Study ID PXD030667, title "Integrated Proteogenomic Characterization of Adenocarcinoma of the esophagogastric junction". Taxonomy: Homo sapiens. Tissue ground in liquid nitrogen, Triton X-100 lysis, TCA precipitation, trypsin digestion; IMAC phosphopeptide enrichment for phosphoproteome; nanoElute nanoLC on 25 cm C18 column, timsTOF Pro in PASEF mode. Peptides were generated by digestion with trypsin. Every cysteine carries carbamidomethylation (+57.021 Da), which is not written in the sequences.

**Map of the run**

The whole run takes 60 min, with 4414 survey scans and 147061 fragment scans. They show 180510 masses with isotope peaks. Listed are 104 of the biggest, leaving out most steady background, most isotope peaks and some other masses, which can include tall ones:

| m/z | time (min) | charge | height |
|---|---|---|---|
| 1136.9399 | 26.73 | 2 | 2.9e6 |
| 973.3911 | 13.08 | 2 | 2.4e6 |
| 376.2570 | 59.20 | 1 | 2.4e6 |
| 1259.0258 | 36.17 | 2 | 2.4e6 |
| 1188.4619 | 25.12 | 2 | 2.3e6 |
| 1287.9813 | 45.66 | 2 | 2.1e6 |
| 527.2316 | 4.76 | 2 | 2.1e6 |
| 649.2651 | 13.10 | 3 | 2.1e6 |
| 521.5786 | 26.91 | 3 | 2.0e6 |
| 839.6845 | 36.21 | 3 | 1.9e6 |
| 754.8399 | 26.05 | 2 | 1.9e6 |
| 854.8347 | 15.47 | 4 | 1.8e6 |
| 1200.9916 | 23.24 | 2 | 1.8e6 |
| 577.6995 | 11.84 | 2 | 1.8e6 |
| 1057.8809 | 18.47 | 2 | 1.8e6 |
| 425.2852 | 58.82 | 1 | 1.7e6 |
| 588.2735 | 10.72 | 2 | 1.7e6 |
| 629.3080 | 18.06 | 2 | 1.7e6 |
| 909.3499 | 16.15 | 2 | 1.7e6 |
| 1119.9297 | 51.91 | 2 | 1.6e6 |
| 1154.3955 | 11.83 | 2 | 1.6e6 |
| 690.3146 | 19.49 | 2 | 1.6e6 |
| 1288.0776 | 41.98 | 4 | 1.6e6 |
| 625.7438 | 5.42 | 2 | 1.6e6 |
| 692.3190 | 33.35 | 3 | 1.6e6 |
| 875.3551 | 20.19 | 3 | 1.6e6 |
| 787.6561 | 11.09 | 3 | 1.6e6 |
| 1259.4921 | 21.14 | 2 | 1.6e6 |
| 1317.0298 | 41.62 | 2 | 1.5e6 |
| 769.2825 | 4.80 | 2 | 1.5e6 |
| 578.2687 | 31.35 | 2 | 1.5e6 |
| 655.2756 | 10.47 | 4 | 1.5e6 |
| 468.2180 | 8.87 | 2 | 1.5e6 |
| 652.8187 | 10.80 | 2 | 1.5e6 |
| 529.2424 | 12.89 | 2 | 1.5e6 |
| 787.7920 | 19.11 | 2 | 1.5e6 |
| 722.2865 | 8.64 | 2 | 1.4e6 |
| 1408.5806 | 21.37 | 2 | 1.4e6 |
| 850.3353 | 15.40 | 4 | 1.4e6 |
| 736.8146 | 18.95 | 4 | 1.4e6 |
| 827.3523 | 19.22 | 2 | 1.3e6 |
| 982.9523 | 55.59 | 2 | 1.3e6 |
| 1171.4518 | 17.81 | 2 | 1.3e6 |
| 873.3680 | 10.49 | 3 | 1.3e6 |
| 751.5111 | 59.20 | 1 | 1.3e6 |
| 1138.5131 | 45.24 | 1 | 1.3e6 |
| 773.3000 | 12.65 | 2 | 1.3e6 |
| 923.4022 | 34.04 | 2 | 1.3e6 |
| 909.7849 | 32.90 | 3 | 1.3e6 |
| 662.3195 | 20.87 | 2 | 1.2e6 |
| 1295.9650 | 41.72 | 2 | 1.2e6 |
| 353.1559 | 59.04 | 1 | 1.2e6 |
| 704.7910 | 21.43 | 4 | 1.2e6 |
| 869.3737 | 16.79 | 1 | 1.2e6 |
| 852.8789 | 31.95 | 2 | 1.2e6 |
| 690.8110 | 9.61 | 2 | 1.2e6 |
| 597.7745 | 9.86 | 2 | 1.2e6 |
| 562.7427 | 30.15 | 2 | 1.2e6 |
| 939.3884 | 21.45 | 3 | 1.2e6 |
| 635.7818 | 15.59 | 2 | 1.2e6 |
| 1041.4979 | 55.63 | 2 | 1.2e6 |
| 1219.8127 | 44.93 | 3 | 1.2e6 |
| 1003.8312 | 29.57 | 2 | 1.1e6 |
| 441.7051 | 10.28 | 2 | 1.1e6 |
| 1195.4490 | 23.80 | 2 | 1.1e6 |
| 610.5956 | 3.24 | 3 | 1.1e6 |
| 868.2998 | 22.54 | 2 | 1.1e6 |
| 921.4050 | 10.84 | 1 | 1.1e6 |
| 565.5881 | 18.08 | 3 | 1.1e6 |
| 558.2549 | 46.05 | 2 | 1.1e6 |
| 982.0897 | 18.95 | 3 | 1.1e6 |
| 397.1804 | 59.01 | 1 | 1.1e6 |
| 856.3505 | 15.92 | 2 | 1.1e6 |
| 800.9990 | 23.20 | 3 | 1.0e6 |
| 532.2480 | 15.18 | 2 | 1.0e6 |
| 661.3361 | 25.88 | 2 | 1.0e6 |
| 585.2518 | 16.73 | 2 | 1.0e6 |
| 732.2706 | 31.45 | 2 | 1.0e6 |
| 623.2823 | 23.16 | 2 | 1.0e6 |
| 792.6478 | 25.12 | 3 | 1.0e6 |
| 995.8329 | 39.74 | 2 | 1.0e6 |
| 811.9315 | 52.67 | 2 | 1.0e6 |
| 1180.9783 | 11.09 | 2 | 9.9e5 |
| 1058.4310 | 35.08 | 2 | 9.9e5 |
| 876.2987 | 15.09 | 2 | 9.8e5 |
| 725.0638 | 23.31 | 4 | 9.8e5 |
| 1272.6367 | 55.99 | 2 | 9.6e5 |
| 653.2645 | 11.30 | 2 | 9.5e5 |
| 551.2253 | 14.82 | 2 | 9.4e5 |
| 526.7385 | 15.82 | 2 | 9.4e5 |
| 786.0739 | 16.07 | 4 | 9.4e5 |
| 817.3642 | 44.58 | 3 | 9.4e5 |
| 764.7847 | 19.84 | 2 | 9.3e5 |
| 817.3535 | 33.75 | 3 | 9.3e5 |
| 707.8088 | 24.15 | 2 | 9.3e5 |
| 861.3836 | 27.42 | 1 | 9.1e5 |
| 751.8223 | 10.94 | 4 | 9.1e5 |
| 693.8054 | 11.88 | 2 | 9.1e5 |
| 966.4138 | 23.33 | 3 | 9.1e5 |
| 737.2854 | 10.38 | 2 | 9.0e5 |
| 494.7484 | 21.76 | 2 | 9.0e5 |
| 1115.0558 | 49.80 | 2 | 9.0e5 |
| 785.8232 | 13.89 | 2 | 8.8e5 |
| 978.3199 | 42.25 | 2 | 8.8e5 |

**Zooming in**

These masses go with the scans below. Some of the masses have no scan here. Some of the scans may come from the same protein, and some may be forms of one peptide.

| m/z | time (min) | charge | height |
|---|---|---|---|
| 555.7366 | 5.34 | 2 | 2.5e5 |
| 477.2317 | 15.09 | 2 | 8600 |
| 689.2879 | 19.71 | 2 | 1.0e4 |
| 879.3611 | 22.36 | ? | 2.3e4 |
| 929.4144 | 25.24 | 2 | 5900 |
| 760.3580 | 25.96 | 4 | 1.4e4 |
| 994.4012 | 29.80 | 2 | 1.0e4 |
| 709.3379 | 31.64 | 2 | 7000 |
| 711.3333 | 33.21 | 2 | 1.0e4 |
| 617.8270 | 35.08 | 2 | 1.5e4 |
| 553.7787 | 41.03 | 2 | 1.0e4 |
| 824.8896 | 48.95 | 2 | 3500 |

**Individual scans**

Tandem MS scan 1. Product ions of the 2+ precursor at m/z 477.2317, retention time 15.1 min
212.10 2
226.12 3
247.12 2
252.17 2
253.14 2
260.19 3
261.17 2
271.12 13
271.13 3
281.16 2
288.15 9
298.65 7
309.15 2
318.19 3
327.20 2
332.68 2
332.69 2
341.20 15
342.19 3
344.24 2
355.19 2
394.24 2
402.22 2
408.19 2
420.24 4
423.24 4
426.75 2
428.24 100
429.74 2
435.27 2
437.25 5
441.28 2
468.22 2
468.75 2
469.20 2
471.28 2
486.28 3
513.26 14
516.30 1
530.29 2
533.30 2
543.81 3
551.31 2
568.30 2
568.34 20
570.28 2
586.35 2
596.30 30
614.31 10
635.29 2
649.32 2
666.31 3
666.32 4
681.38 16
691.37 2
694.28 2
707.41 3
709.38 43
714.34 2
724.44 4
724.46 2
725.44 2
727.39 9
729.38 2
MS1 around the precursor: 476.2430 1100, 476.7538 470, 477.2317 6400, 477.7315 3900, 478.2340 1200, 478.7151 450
Ranking:
  MRPQT[Phospho]LK: medium
Protein: Epidermal growth factor receptor kinase substrate 8-like protein 2 (EPS8L2, Q9H6S3), if the peptide is right
Fragment matches:
212.10 2 unknown
226.12 3 internal PQ
247.12 2 unknown
252.17 2 unknown
253.14 2 unknown
260.19 3 y2+
261.17 2 unknown
271.12 13 b2-NH3+
271.13 3 unknown
281.16 2 unknown
288.15 9 b2+
298.65 7 b5-H3PO4++
309.15 2 unknown
318.19 3 unknown
327.20 2 unknown
332.68 2 unknown
332.69 2 unknown
341.20 15 unknown
342.19 3 unknown
344.24 2 unknown
355.19 2 b6-H3PO4++
394.24 2 unknown
402.22 2 unknown
408.19 2 unknown
420.24 4 unknown
423.24 4 unknown
426.75 2 unknown
428.24 100 precursor-H3PO4++
429.74 2 unknown
435.27 2 unknown
437.25 5 unknown
441.28 2 unknown
468.22 2 unknown
468.75 2 unknown
469.20 2 unknown
471.28 2 unknown
486.28 3 unknown
513.26 14 b4+
516.30 1 unknown
530.29 2 unknown
533.30 2 unknown
543.81 3 unknown
551.31 2 unknown
568.30 2 unknown
568.34 20 unknown
570.28 2 unknown
586.35 2 unknown
596.30 30 b5-H3PO4+
614.31 10 unknown
635.29 2 unknown
649.32 2 unknown
666.31 3 unknown
666.32 4 y5+
681.38 16 unknown
691.37 2 unknown
694.28 2 b5+
707.41 3 unknown
709.38 43 b6-H3PO4+
714.34 2 unknown
724.44 4 y6-H3PO4+
724.46 2 unknown
725.44 2 unknown
727.39 9 unknown
729.38 2 unknown

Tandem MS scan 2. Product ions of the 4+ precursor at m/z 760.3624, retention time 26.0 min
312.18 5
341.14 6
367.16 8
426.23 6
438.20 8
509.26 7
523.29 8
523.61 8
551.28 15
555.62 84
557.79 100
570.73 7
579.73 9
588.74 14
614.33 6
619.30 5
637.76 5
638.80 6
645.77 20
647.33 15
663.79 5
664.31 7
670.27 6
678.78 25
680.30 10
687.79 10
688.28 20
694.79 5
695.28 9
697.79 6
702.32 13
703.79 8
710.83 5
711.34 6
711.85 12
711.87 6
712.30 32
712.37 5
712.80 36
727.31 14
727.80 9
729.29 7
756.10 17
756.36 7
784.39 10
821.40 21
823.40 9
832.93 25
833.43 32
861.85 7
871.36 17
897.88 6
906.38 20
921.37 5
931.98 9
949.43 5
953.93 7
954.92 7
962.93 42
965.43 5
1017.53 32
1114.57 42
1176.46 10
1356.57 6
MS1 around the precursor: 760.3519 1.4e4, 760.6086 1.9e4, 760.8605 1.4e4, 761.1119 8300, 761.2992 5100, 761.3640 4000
Ranking:
  NSQKHS[Phospho]PTSEPTPPGDALPPVSSPHTHR: medium
  NS[Phospho]QKHSPTSEPTPPGDALPPVSSPHTHR: very low
The doubt is over which residue is modified.
Protein: Epidermal growth factor receptor kinase substrate 8-like protein 2 (EPS8L2, Q9H6S3)
Fragment matches (top candidate):
312.18 5 y2+
341.14 6 internal PGDA
367.16 8 internal PPGD
426.23 6 unknown
438.20 8 internal PPGDA
509.26 7 y9++
523.29 8 unknown
523.61 8 unknown
551.28 15 internal PPGDAL
555.62 84 y16+++
557.79 100 y10++
570.73 7 unknown
579.73 9 b10-H2O++
588.74 14 b10++
614.33 6 y11++
619.30 5 unknown
637.76 5 unknown
638.80 6 b12-H3PO4++
645.77 20 unknown
647.33 15 y5+
663.79 5 unknown
664.31 7 b6-H3PO4+
670.27 6 unknown
678.78 25 b12-H2O++
680.30 10 unknown
687.79 10 b12++
688.28 20 unknown
694.79 5 unknown
695.28 9 unknown
697.79 6 unknown
702.32 13 unknown
703.79 8 unknown
710.83 5 unknown
711.34 6 unknown
711.85 12 unknown
711.87 6 unknown
712.30 32 unknown
712.37 5 unknown
712.80 36 unknown
727.31 14 b13-H2O++
727.80 9 b13-NH3++
729.29 7 unknown
756.10 17 precursor-NH3++++
756.36 7 precursor-NH3++++ 13C
784.39 10 y15++
821.40 21 y7+
823.40 9 unknown
832.93 25 y16++
833.43 32 y16++ 13C
861.85 7 b16-H2O++
871.36 17 unknown
897.88 6 b17-NH3++
906.38 20 b17++
921.37 5 unknown
931.98 9 y18++
949.43 5 unknown
953.93 7 unknown
954.92 7 unknown
962.93 42 b18++
965.43 5 unknown
1017.53 32 y9+
1114.57 42 y10+
1176.46 10 b10+
1356.57 6 b12-H2O+

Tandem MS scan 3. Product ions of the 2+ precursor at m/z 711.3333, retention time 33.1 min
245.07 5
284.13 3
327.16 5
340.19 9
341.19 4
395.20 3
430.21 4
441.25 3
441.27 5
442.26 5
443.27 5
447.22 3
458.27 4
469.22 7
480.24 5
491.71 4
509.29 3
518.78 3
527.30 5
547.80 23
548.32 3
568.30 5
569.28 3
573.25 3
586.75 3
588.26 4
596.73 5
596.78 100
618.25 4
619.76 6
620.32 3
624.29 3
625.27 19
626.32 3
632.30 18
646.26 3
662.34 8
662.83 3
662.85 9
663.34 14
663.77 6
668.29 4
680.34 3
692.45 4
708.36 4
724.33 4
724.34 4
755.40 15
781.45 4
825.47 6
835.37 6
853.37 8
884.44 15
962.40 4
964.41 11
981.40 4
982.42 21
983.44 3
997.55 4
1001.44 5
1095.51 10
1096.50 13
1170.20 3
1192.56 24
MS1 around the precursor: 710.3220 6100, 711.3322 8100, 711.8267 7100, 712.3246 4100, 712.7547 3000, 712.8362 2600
Ranking:
  ASAPIEEVS[Phospho]PVSR: high
Protein: Epidermal growth factor receptor kinase substrate 8-like protein 2 (EPS8L2, Q9H6S3)
Fragment matches:
245.07 5 unknown
284.13 3 unknown
327.16 5 b4+
340.19 9 unknown
341.19 4 unknown
395.20 3 unknown
430.21 4 unknown
441.25 3 unknown
441.27 5 unknown
442.26 5 unknown
443.27 5 unknown
447.22 3 unknown
458.27 4 y4+
469.22 7 internal PIEE
480.24 5 unknown
491.71 4 y8++
509.29 3 unknown
518.78 3 unknown
527.30 5 y5-H3PO4+
547.80 23 y10-H3PO4++
548.32 3 unknown
568.30 5 unknown
569.28 3 unknown
573.25 3 unknown
586.75 3 unknown
588.26 4 unknown
596.73 5 unknown
596.78 100 y10++
618.25 4 unknown
619.76 6 unknown
620.32 3 unknown
624.29 3 unknown
625.27 19 y5+
626.32 3 unknown
632.30 18 y11++
646.26 3 unknown
662.34 8 precursor-H3PO4++
662.83 3 unknown
662.85 9 precursor-H3PO4++ 13C
663.34 14 unknown
663.77 6 unknown
668.29 4 unknown
680.34 3 unknown
692.45 4 unknown
708.36 4 unknown
724.33 4 unknown
724.34 4 y6+
755.40 15 y7-H3PO4+
781.45 4 unknown
825.47 6 unknown
835.37 6 y7-H2O+
853.37 8 y7+
884.44 15 y8-H3PO4+
962.40 4 unknown
964.41 11 b9+
981.40 4 unknown
982.42 21 y8+
983.44 3 unknown
997.55 4 unknown
1001.44 5 unknown
1095.51 10 y9+
1096.50 13 y9+ 13C
1170.20 3 unknown
1192.56 24 y10+

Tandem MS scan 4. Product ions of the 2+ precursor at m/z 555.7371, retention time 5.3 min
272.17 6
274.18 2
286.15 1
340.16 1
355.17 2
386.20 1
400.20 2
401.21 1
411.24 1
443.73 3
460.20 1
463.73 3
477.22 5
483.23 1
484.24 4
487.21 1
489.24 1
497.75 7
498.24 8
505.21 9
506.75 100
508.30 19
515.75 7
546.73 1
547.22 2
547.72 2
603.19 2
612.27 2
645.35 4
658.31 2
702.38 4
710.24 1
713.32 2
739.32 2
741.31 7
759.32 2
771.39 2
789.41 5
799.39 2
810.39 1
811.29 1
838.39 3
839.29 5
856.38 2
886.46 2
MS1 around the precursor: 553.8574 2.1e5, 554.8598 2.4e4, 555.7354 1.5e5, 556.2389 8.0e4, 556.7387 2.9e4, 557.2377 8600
Ranking:
  RES[Phospho]QEEPR: high
Protein: Epidermal growth factor receptor kinase substrate 8-like protein 2 (EPS8L2, Q9H6S3)
Fragment matches:
272.17 6 y2+
274.18 2 unknown
286.15 1 b2+
340.16 1 unknown
355.17 2 b3-H3PO4+
386.20 1 unknown
400.20 2 unknown
401.21 1 y3+
411.24 1 unknown
443.73 3 unknown
460.20 1 unknown
463.73 3 unknown
477.22 5 unknown
483.23 1 b4-H3PO4+
484.24 4 unknown
487.21 1 unknown
489.24 1 unknown
497.75 7 unknown
498.24 8 unknown
505.21 9 unknown
506.75 100 unknown
508.30 19 unknown
515.75 7 unknown
546.73 1 unknown
547.22 2 precursor-NH3++
547.72 2 precursor-NH3++ 13C
603.19 2 unknown
612.27 2 b5-H3PO4+
645.35 4 unknown
658.31 2 y5+
702.38 4 unknown
710.24 1 b5+
713.32 2 unknown
739.32 2 unknown
741.31 7 b6-H3PO4+
759.32 2 unknown
771.39 2 unknown
789.41 5 unknown
799.39 2 unknown
810.39 1 unknown
811.29 1 a6+
838.39 3 unknown
839.29 5 b6+
856.38 2 y7-H3PO4+
886.46 2 unknown

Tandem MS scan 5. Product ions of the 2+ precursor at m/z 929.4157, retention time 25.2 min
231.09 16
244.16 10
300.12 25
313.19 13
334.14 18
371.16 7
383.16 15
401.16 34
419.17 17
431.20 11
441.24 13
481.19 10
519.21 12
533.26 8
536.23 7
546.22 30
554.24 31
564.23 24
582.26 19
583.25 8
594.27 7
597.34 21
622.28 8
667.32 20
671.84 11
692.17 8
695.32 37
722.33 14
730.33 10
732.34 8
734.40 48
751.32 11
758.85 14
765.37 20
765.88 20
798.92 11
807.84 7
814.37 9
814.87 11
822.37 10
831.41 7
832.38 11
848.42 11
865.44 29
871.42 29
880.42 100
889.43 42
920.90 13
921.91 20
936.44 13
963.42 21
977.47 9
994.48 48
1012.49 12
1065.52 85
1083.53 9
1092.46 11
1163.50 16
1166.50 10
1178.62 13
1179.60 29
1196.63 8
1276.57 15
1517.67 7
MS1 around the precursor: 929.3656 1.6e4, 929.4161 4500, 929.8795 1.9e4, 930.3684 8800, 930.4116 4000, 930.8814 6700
Ranking:
  TESTYLAEMHRQS[Phospho]PK: high
Protein: Protein Aster-B (GRAMD1B, Q3KR37)
Fragment matches:
231.09 16 unknown
244.16 10 y2+
300.12 25 b3-H2O+
313.19 13 y3-H3PO4+
334.14 18 unknown
371.16 7 unknown
383.16 15 unknown
401.16 34 b4-H2O+
419.17 17 b4+
431.20 11 unknown
441.24 13 y4-H3PO4+
481.19 10 internal ESTY
519.21 12 unknown
533.26 8 y9-H3PO4++
536.23 7 unknown
546.22 30 unknown
554.24 31 internal EMHR
564.23 24 b5-H2O+
582.26 19 b10++
583.25 8 unknown
594.27 7 unknown
597.34 21 y5-H3PO4+
622.28 8 unknown
667.32 20 unknown
671.84 11 unknown
692.17 8 unknown
695.32 37 b6+
722.33 14 unknown
730.33 10 unknown
732.34 8 unknown
734.40 48 y6-H3PO4+
751.32 11 unknown
758.85 14 b13-H3PO4++
765.37 20 y13-H3PO4++
765.88 20 unknown
798.92 11 unknown
807.84 7 b13++
814.37 9 y13++
814.87 11 y13++ 13C
822.37 10 unknown
831.41 7 unknown
832.38 11 y6+
848.42 11 unknown
865.44 29 y7-H3PO4+
871.42 29 unknown
880.42 100 precursor-H3PO4++
889.43 42 unknown
920.90 13 precursor-NH3++
921.91 20 unknown
936.44 13 unknown
963.42 21 y7+
977.47 9 unknown
994.48 48 y8-H3PO4+
1012.49 12 unknown
1065.52 85 y9-H3PO4+
1083.53 9 unknown
1092.46 11 y8+
1163.50 16 b10+
1166.50 10 unknown
1178.62 13 y10-H3PO4+
1179.60 29 unknown
1196.63 8 unknown
1276.57 15 y10+
1517.67 7 unknown

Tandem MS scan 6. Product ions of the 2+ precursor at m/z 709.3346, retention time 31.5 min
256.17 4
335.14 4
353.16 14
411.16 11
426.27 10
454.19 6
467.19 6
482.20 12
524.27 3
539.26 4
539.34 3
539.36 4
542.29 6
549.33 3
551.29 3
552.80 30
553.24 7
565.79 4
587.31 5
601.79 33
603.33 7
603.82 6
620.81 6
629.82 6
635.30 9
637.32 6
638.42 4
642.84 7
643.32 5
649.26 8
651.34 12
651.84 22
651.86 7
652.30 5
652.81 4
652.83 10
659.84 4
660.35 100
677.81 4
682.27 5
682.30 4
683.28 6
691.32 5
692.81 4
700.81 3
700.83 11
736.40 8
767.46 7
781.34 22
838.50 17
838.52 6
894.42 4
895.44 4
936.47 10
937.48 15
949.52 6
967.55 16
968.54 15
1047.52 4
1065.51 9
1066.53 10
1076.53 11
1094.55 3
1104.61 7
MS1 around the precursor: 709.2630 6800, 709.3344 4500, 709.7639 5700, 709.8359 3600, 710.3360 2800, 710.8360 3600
Ranking:
  NTHEAEVLLS[Phospho]PK: high
Protein: Isoform 5 of Synaptotagmin-like protein 2 (SYTL2, Q9HCH5-7)
Fragment matches:
256.17 4 unknown
335.14 4 b3-H2O+
353.16 14 b3+
411.16 11 y3+
426.27 10 y4-H3PO4+
454.19 6 unknown
467.19 6 unknown
482.20 12 b4+
524.27 3 y9-H2O++
539.26 4 unknown
539.34 3 unknown
539.36 4 y5-H3PO4+
542.29 6 unknown
549.33 3 unknown
551.29 3 unknown
552.80 30 y10-H3PO4++
553.24 7 b5+
565.79 4 unknown
587.31 5 b11-H3PO4++
601.79 33 y10++
603.33 7 y11-H3PO4++
603.82 6 unknown
620.81 6 unknown
629.82 6 unknown
635.30 9 unknown
637.32 6 y5+
638.42 4 y6-H3PO4+
642.84 7 unknown
643.32 5 y11-H2O++
649.26 8 unknown
651.34 12 unknown
651.84 22 unknown
651.86 7 unknown
652.30 5 unknown
652.81 4 unknown
652.83 10 unknown
659.84 4 unknown
660.35 100 precursor-H3PO4++
677.81 4 unknown
682.27 5 b6+
682.30 4 unknown
683.28 6 unknown
691.32 5 unknown
692.81 4 unknown
700.81 3 unknown
700.83 11 precursor-NH3++
736.40 8 y6+
767.46 7 y7-H3PO4+
781.34 22 b7+
838.50 17 y8-H3PO4+
838.52 6 unknown
894.42 4 b8+
895.44 4 unknown
936.47 10 y8+
937.48 15 unknown
949.52 6 unknown
967.55 16 y9-H3PO4+
968.54 15 unknown
1047.52 4 y9-H2O+
1065.51 9 y9+
1066.53 10 unknown
1076.53 11 b10-H3PO4+
1094.55 3 unknown
1104.61 7 y10-H3PO4+

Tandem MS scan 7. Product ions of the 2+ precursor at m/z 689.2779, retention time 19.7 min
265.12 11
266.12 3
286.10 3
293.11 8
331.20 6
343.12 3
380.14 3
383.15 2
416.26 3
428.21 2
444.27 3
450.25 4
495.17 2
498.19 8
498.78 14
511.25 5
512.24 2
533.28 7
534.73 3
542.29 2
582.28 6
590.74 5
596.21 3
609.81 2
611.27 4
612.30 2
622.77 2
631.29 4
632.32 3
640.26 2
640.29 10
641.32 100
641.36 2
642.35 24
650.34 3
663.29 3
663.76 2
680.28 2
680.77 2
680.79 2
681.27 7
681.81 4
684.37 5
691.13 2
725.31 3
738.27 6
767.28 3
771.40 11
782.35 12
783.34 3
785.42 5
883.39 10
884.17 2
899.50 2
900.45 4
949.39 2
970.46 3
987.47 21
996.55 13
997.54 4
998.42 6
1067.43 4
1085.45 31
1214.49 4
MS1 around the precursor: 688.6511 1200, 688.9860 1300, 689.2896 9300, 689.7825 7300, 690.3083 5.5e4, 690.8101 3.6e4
Ranking:
  YESDTGNLS[Phospho]PSK: high
Protein: Isoform 5 of Synaptotagmin-like protein 2 (SYTL2, Q9HCH5-7) (or a close relative)
Fragment matches:
265.12 11 a2+
266.12 3 unknown
286.10 3 unknown
293.11 8 b2+
331.20 6 y3+
343.12 3 unknown
380.14 3 b3+
383.15 2 y7-NH3++
416.26 3 unknown
428.21 2 unknown
444.27 3 unknown
450.25 4 unknown
495.17 2 b4+
498.19 8 y4+
498.78 14 unknown
511.25 5 unknown
512.24 2 unknown
533.28 7 unknown
534.73 3 unknown
542.29 2 unknown
582.28 6 unknown
590.74 5 unknown
596.21 3 b5+
609.81 2 unknown
611.27 4 y5+
612.30 2 unknown
622.77 2 unknown
631.29 4 unknown
632.32 3 unknown
640.26 2 unknown
640.29 10 precursor-H3PO4++
641.32 100 unknown
641.36 2 unknown
642.35 24 unknown
650.34 3 unknown
663.29 3 unknown
663.76 2 unknown
680.28 2 precursor-H2O++
680.77 2 precursor-NH3++
680.79 2 unknown
681.27 7 unknown
681.81 4 unknown
684.37 5 y7-H3PO4+
691.13 2 unknown
725.31 3 y6+
738.27 6 unknown
767.28 3 b7+
771.40 11 unknown
782.35 12 y7+
783.34 3 unknown
785.42 5 y8-H3PO4+
883.39 10 y8+
884.17 2 unknown
899.50 2 unknown
900.45 4 y9-H3PO4+
949.39 2 b9-H3PO4+
970.46 3 unknown
987.47 21 y10-H3PO4+
996.55 13 unknown
997.54 4 unknown
998.42 6 y9+
1067.43 4 y10-H2O+
1085.45 31 y10+
1214.49 4 y11+

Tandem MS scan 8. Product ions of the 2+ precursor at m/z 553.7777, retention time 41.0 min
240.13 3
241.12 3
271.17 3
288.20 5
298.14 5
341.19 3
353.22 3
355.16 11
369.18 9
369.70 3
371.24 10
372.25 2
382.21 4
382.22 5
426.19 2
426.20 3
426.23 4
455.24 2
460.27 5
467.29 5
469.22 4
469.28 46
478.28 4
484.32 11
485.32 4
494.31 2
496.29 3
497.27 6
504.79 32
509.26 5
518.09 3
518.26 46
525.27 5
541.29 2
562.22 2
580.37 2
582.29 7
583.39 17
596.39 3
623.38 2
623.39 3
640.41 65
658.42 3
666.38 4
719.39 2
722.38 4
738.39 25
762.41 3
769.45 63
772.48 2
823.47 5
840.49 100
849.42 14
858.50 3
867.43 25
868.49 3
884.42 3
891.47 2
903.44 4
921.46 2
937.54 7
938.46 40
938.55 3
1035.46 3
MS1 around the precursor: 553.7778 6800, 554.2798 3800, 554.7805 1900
Ranking:
  APAEGVLT[Phospho]LR: high
Protein: Epidermal growth factor receptor kinase substrate 8-like protein 2 (EPS8L2, Q9H6S3)
Fragment matches:
240.13 3 b3+
241.12 3 unknown
271.17 3 y2-NH3+
288.20 5 y2+
298.14 5 internal PAE
341.19 3 y5++
353.22 3 unknown
355.16 11 internal PAEG
369.18 9 b4+
369.70 3 y6++
371.24 10 y3-H3PO4+
372.25 2 unknown
382.21 4 unknown
382.22 5 unknown
426.19 2 b5+
426.20 3 unknown
426.23 4 unknown
455.24 2 unknown
460.27 5 unknown
467.29 5 unknown
469.22 4 y3+
469.28 46 y9-H3PO4++
478.28 4 unknown
484.32 11 y4-H3PO4+
485.32 4 unknown
494.31 2 unknown
496.29 3 unknown
497.27 6 a6+
504.79 32 precursor-H3PO4++
509.26 5 y9-H2O++
518.09 3 unknown
518.26 46 y9++
525.27 5 b6+
541.29 2 unknown
562.22 2 unknown
580.37 2 unknown
582.29 7 unknown
583.39 17 y5-H3PO4+
596.39 3 unknown
623.38 2 unknown
623.39 3 unknown
640.41 65 y6-H3PO4+
658.42 3 unknown
666.38 4 unknown
719.39 2 unknown
722.38 4 unknown
738.39 25 y6+
762.41 3 unknown
769.45 63 y7-H3PO4+
772.48 2 unknown
823.47 5 unknown
840.49 100 y8-H3PO4+
849.42 14 y7-H2O+
858.50 3 unknown
867.43 25 y7+
868.49 3 unknown
884.42 3 unknown
891.47 2 unknown
903.44 4 unknown
921.46 2 unknown
937.54 7 y9-H3PO4+
938.46 40 y8+
938.55 3 unknown
1035.46 3 unknown

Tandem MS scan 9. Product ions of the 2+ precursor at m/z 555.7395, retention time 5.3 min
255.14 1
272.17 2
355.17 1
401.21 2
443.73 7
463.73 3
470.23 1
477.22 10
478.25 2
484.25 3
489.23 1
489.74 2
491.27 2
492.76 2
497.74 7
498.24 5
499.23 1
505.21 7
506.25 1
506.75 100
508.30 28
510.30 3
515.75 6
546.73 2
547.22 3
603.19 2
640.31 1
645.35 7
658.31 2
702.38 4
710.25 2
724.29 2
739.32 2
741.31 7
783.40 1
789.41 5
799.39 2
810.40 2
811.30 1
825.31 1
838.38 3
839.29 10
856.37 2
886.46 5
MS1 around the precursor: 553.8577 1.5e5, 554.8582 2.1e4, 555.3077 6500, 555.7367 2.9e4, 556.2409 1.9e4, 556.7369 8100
The same precursor as scan 4 and at about the same time. Recurring here: that scan's b5+, b6+, y2+, y3+ and y5+.
Ranking:
  RES[Phospho]QEEPR: fairly high
Protein: Epidermal growth factor receptor kinase substrate 8-like protein 2 (EPS8L2, Q9H6S3)
Fragment matches:
255.14 1 y2-NH3+
272.17 2 y2+
355.17 1 b3-H3PO4+
401.21 2 y3+
443.73 7 unknown
463.73 3 unknown
470.23 1 unknown
477.22 10 unknown
478.25 2 unknown
484.25 3 unknown
489.23 1 unknown
489.74 2 unknown
491.27 2 unknown
492.76 2 unknown
497.74 7 unknown
498.24 5 unknown
499.23 1 unknown
505.21 7 unknown
506.25 1 unknown
506.75 100 precursor-H3PO4++
508.30 28 unknown
510.30 3 unknown
515.75 6 unknown
546.73 2 precursor-H2O++
547.22 3 precursor-NH3++
603.19 2 unknown
640.31 1 y5-H2O+
645.35 7 unknown
658.31 2 y5+
702.38 4 unknown
710.25 2 b5+
724.29 2 unknown
739.32 2 unknown
741.31 7 b6-H3PO4+
783.40 1 unknown
789.41 5 unknown
799.39 2 unknown
810.40 2 unknown
811.30 1 a6+
825.31 1 y6+
838.38 3 unknown
839.29 10 b6+
856.37 2 y7-H3PO4+
886.46 5 unknown

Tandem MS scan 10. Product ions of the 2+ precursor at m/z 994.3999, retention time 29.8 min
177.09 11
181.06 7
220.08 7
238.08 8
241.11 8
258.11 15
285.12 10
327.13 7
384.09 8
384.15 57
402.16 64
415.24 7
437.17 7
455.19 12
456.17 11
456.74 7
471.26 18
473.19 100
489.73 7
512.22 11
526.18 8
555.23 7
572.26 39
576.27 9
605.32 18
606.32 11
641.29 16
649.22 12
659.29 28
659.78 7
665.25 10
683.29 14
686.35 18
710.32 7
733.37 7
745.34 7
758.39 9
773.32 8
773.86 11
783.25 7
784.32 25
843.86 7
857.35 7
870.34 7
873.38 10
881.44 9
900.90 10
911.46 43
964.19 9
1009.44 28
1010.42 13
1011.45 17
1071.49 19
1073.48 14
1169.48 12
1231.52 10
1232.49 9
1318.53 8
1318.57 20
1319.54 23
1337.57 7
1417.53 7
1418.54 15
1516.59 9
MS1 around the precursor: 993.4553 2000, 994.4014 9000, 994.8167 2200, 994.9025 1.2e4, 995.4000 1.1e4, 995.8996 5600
Ranking:
  [Acetyl]-SQSGAVSCCPGATNGS[Phospho]LGR: high
Protein: Epidermal growth factor receptor kinase substrate 8-like protein 2 (EPS8L2, Q9H6S3)
Fragment matches:
177.09 11 unknown
181.06 7 unknown
220.08 7 unknown
238.08 8 unknown
241.11 8 unknown
258.11 15 b2+
285.12 10 unknown
327.13 7 b3-H2O+
384.09 8 unknown
384.15 57 b4-H2O+
402.16 64 b4+
415.24 7 unknown
437.17 7 unknown
455.19 12 b5-H2O+
456.17 11 b5-NH3+
456.74 7 unknown
471.26 18 y5-H3PO4+
473.19 100 b5+
489.73 7 unknown
512.22 11 y4+
526.18 8 unknown
555.23 7 b6-NH3+
572.26 39 b6+
576.27 9 unknown
605.32 18 unknown
606.32 11 unknown
641.29 16 b7-H2O+
649.22 12 unknown
659.29 28 b7+
659.78 7 y13-H3PO4++
665.25 10 y12++
683.29 14 y6+
686.35 18 y7-H3PO4+
710.32 7 unknown
733.37 7 unknown
745.34 7 unknown
758.39 9 unknown
773.32 8 unknown
773.86 11 unknown
783.25 7 unknown
784.32 25 y7+
843.86 7 unknown
857.35 7 y17-NH3++
870.34 7 unknown
873.38 10 unknown
881.44 9 unknown
900.90 10 unknown
911.46 43 y10-H3PO4+
964.19 9 unknown
1009.44 28 y10+
1010.42 13 unknown
1011.45 17 unknown
1071.49 19 y11-H3PO4+
1073.48 14 unknown
1169.48 12 y11+
1231.52 10 y12-H3PO4+
1232.49 9 unknown
1318.53 8 unknown
1318.57 20 y13-H3PO4+
1319.54 23 unknown
1337.57 7 unknown
1417.53 7 unknown
1418.54 15 unknown
1516.59 9 unknown

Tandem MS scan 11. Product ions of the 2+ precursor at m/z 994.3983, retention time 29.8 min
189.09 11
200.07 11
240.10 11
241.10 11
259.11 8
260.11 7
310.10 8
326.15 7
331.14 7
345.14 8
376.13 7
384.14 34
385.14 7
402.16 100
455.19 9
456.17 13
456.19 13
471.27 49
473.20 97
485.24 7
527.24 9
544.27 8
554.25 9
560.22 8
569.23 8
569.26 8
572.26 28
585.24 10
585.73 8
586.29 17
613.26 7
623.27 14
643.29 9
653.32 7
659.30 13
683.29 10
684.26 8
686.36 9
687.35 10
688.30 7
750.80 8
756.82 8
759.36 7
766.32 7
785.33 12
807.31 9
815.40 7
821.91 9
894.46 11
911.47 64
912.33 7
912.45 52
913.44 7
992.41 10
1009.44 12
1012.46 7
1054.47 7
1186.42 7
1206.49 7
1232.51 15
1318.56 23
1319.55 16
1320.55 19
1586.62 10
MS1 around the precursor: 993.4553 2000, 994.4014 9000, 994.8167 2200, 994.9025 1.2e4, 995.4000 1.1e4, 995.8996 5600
Same precursor as scan 10 and at about the same time. Shared peaks include that scan's b4+, b5+, b6+, b7+, y6+ and y10+.
Ranking:
  [Acetyl]-SQSGAVSCCPGATNGS[Phospho]LGR: fairly high
Protein: Epidermal growth factor receptor kinase substrate 8-like protein 2 (EPS8L2, Q9H6S3)
Fragment matches:
189.09 11 unknown
200.07 11 unknown
240.10 11 b2-H2O+
241.10 11 unknown
259.11 8 unknown
260.11 7 unknown
310.10 8 unknown
326.15 7 unknown
331.14 7 unknown
345.14 8 b3+
376.13 7 unknown
384.14 34 b4-H2O+
385.14 7 b4-NH3+
402.16 100 b4+
455.19 9 b5-H2O+
456.17 13 b5-NH3+
456.19 13 unknown
471.27 49 y5-H3PO4+
473.20 97 b5+
485.24 7 unknown
527.24 9 unknown
544.27 8 a6+
554.25 9 b6-H2O+
560.22 8 unknown
569.23 8 y5+
569.26 8 unknown
572.26 28 b6+
585.24 10 y11++
585.73 8 unknown
586.29 17 unknown
613.26 7 unknown
623.27 14 unknown
643.29 9 unknown
653.32 7 unknown
659.30 13 b7+
683.29 10 y6+
684.26 8 unknown
686.36 9 y7-H3PO4+
687.35 10 unknown
688.30 7 unknown
750.80 8 unknown
756.82 8 unknown
759.36 7 unknown
766.32 7 y7-H2O+
785.33 12 unknown
807.31 9 unknown
815.40 7 unknown
821.91 9 unknown
894.46 11 unknown
911.47 64 y10-H3PO4+
912.33 7 unknown
912.45 52 unknown
913.44 7 unknown
992.41 10 y10-NH3+
1009.44 12 y10+
1012.46 7 unknown
1054.47 7 unknown
1186.42 7 unknown
1206.49 7 unknown
1232.51 15 unknown
1318.56 23 y13-H3PO4+
1319.55 16 unknown
1320.55 19 unknown
1586.62 10 y15+

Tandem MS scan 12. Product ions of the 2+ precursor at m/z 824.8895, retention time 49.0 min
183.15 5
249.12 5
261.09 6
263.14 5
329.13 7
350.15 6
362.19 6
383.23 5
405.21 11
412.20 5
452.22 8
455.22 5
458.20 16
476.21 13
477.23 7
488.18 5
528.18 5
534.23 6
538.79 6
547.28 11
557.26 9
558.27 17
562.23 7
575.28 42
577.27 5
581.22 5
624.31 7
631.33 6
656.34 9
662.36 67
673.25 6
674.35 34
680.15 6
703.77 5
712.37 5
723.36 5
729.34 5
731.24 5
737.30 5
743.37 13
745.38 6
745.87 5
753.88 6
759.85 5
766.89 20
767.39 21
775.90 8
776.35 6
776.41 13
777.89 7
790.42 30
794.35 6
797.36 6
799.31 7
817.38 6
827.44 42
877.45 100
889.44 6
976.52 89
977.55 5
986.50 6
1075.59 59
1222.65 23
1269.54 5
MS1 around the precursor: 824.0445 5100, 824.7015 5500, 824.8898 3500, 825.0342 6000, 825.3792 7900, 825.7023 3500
Ranking:
  S[Phospho]TGTFVVSQPLNYR: fairly high
  STGT[Phospho]FVVSQPLNYR: very low
  ST[Phospho]GTFVVSQPLNYR: very low
The doubt is over which residue is modified.
Protein: 4-trimethylaminobutyraldehyde dehydrogenase (ALDH9A1, P49189)
Fragment matches (top candidate):
183.15 5 unknown
249.12 5 unknown
261.09 6 unknown
263.14 5 unknown
329.13 7 unknown
350.15 6 unknown
362.19 6 unknown
383.23 5 unknown
405.21 11 internal GTFV
412.20 5 unknown
452.22 8 y3+
455.22 5 unknown
458.20 16 unknown
476.21 13 b5-H3PO4+
477.23 7 unknown
488.18 5 unknown
528.18 5 unknown
534.23 6 unknown
538.79 6 unknown
547.28 11 unknown
557.26 9 unknown
558.27 17 unknown
562.23 7 unknown
575.28 42 b6-H3PO4+
577.27 5 unknown
581.22 5 unknown
624.31 7 unknown
631.33 6 unknown
656.34 9 unknown
662.36 67 y5+
673.25 6 b6+
674.35 34 b7-H3PO4+
680.15 6 unknown
703.77 5 unknown
712.37 5 unknown
723.36 5 unknown
729.34 5 unknown
731.24 5 unknown
737.30 5 unknown
743.37 13 unknown
745.38 6 unknown
745.87 5 unknown
753.88 6 unknown
759.85 5 unknown
766.89 20 unknown
767.39 21 unknown
775.90 8 precursor-H3PO4++
776.35 6 unknown
776.41 13 precursor-H3PO4++ 13C
777.89 7 unknown
790.42 30 y6+
794.35 6 unknown
797.36 6 unknown
799.31 7 unknown
817.38 6 unknown
827.44 42 unknown
877.45 100 y7+
889.44 6 b9-H3PO4+
976.52 89 y8+
977.55 5 unknown
986.50 6 b10-H3PO4+
1075.59 59 y9+
1222.65 23 y10+
1269.54 5 unknown

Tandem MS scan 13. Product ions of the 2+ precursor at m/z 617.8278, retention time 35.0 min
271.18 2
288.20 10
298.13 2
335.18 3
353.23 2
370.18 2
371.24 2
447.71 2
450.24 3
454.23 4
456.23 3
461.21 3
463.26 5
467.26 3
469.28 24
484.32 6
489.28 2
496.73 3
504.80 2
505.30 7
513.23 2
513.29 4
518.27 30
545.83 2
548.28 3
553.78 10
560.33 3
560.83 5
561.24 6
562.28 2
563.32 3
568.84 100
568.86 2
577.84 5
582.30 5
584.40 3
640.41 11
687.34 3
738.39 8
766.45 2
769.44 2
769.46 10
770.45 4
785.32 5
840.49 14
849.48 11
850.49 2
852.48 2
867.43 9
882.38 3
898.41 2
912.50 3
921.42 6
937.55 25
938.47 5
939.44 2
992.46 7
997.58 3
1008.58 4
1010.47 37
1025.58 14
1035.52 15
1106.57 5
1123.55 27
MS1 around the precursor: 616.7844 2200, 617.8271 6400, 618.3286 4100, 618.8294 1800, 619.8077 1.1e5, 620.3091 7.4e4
Against scan 8, this peptide measures about 128.10 Da heavier. Shared peaks include scan 8's y2+, y6+, y7+, y8+ and y9++.
Ranking:
  KAPAEGVLT[Phospho]LR: high
Protein: Epidermal growth factor receptor kinase substrate 8-like protein 2 (EPS8L2, Q9H6S3)
Fragment matches:
271.18 2 y2-NH3+
288.20 10 y2+
298.13 2 unknown
335.18 3 unknown
353.23 2 unknown
370.18 2 unknown
371.24 2 y3-H3PO4+
447.71 2 unknown
450.24 3 unknown
454.23 4 internal PAEGV
456.23 3 unknown
461.21 3 unknown
463.26 5 unknown
467.26 3 unknown
469.28 24 y9-H3PO4++
484.32 6 y4-H3PO4+
489.28 2 unknown
496.73 3 unknown
504.80 2 y10-H3PO4++
505.30 7 unknown
513.23 2 unknown
513.29 4 unknown
518.27 30 y9++
545.83 2 unknown
548.28 3 unknown
553.78 10 y10++
560.33 3 unknown
560.83 5 unknown
561.24 6 unknown
562.28 2 unknown
563.32 3 unknown
568.84 100 precursor-H3PO4++
568.86 2 unknown
577.84 5 unknown
582.30 5 y4+
584.40 3 unknown
640.41 11 y6-H3PO4+
687.34 3 unknown
738.39 8 y6+
766.45 2 b8+
769.44 2 unknown
769.46 10 y7-H3PO4+
770.45 4 unknown
785.32 5 unknown
840.49 14 y8-H3PO4+
849.48 11 b9-H3PO4+
850.49 2 unknown
852.48 2 unknown
867.43 9 y7+
882.38 3 unknown
898.41 2 unknown
912.50 3 unknown
921.42 6 unknown
937.55 25 y9-H3PO4+
938.47 5 y8+
939.44 2 unknown
992.46 7 unknown
997.58 3 unknown
1008.58 4 y10-H3PO4+
1010.47 37 unknown
1025.58 14 unknown
1035.52 15 y9+
1106.57 5 y10+
1123.55 27 unknown

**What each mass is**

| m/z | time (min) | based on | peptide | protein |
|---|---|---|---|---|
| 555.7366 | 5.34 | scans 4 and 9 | RES[Phospho]QEEPR | EPS8L2 |
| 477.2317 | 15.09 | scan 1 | MRPQT[Phospho]LK (uncertain) | EPS8L2, if the peptide is right |
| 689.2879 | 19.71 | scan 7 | YESDTGNLS[Phospho]PSK | SYTL2 (or a close relative) |
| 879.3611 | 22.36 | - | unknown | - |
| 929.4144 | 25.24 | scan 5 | TESTYLAEMHRQS[Phospho]PK | GRAMD1B |
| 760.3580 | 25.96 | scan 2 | NSQKHS[Phospho]PTSEPTPPGDALPPVSSPHTHR (site uncertain) | EPS8L2 |
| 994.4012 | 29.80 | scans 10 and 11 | [Acetyl]-SQSGAVSCCPGATNGS[Phospho]LGR | EPS8L2 |
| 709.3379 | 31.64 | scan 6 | NTHEAEVLLS[Phospho]PK | SYTL2 |
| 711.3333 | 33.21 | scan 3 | ASAPIEEVS[Phospho]PVSR | EPS8L2 |
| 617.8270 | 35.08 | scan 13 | KAPAEGVLT[Phospho]LR | EPS8L2 |
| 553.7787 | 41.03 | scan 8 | APAEGVLT[Phospho]LR | EPS8L2 |
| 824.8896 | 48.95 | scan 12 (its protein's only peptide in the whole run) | S[Phospho]TGTFVVSQPLNYR (site uncertain) | ALDH9A1 (rests on one peptide) |

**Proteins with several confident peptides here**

- Scans 2, 3, 4, 8, 9, 10, 11 and 13: 6 peptides of Epidermal growth factor receptor kinase substrate 8-like protein 2 (EPS8L2, Q9H6S3). These scans cover residues 2-20, 238-245, 295-305, 441-453 and 458-485 of its 715 residues. Scan 1 may belong here too.
- Scans 6 and 7: 2 peptides of Isoform 5 of Synaptotagmin-like protein 2 (SYTL2, Q9HCH5-7). These scans cover residues 65-76 and 549-560 of its 1256 residues. 1 of the peptides could also come from a close relative.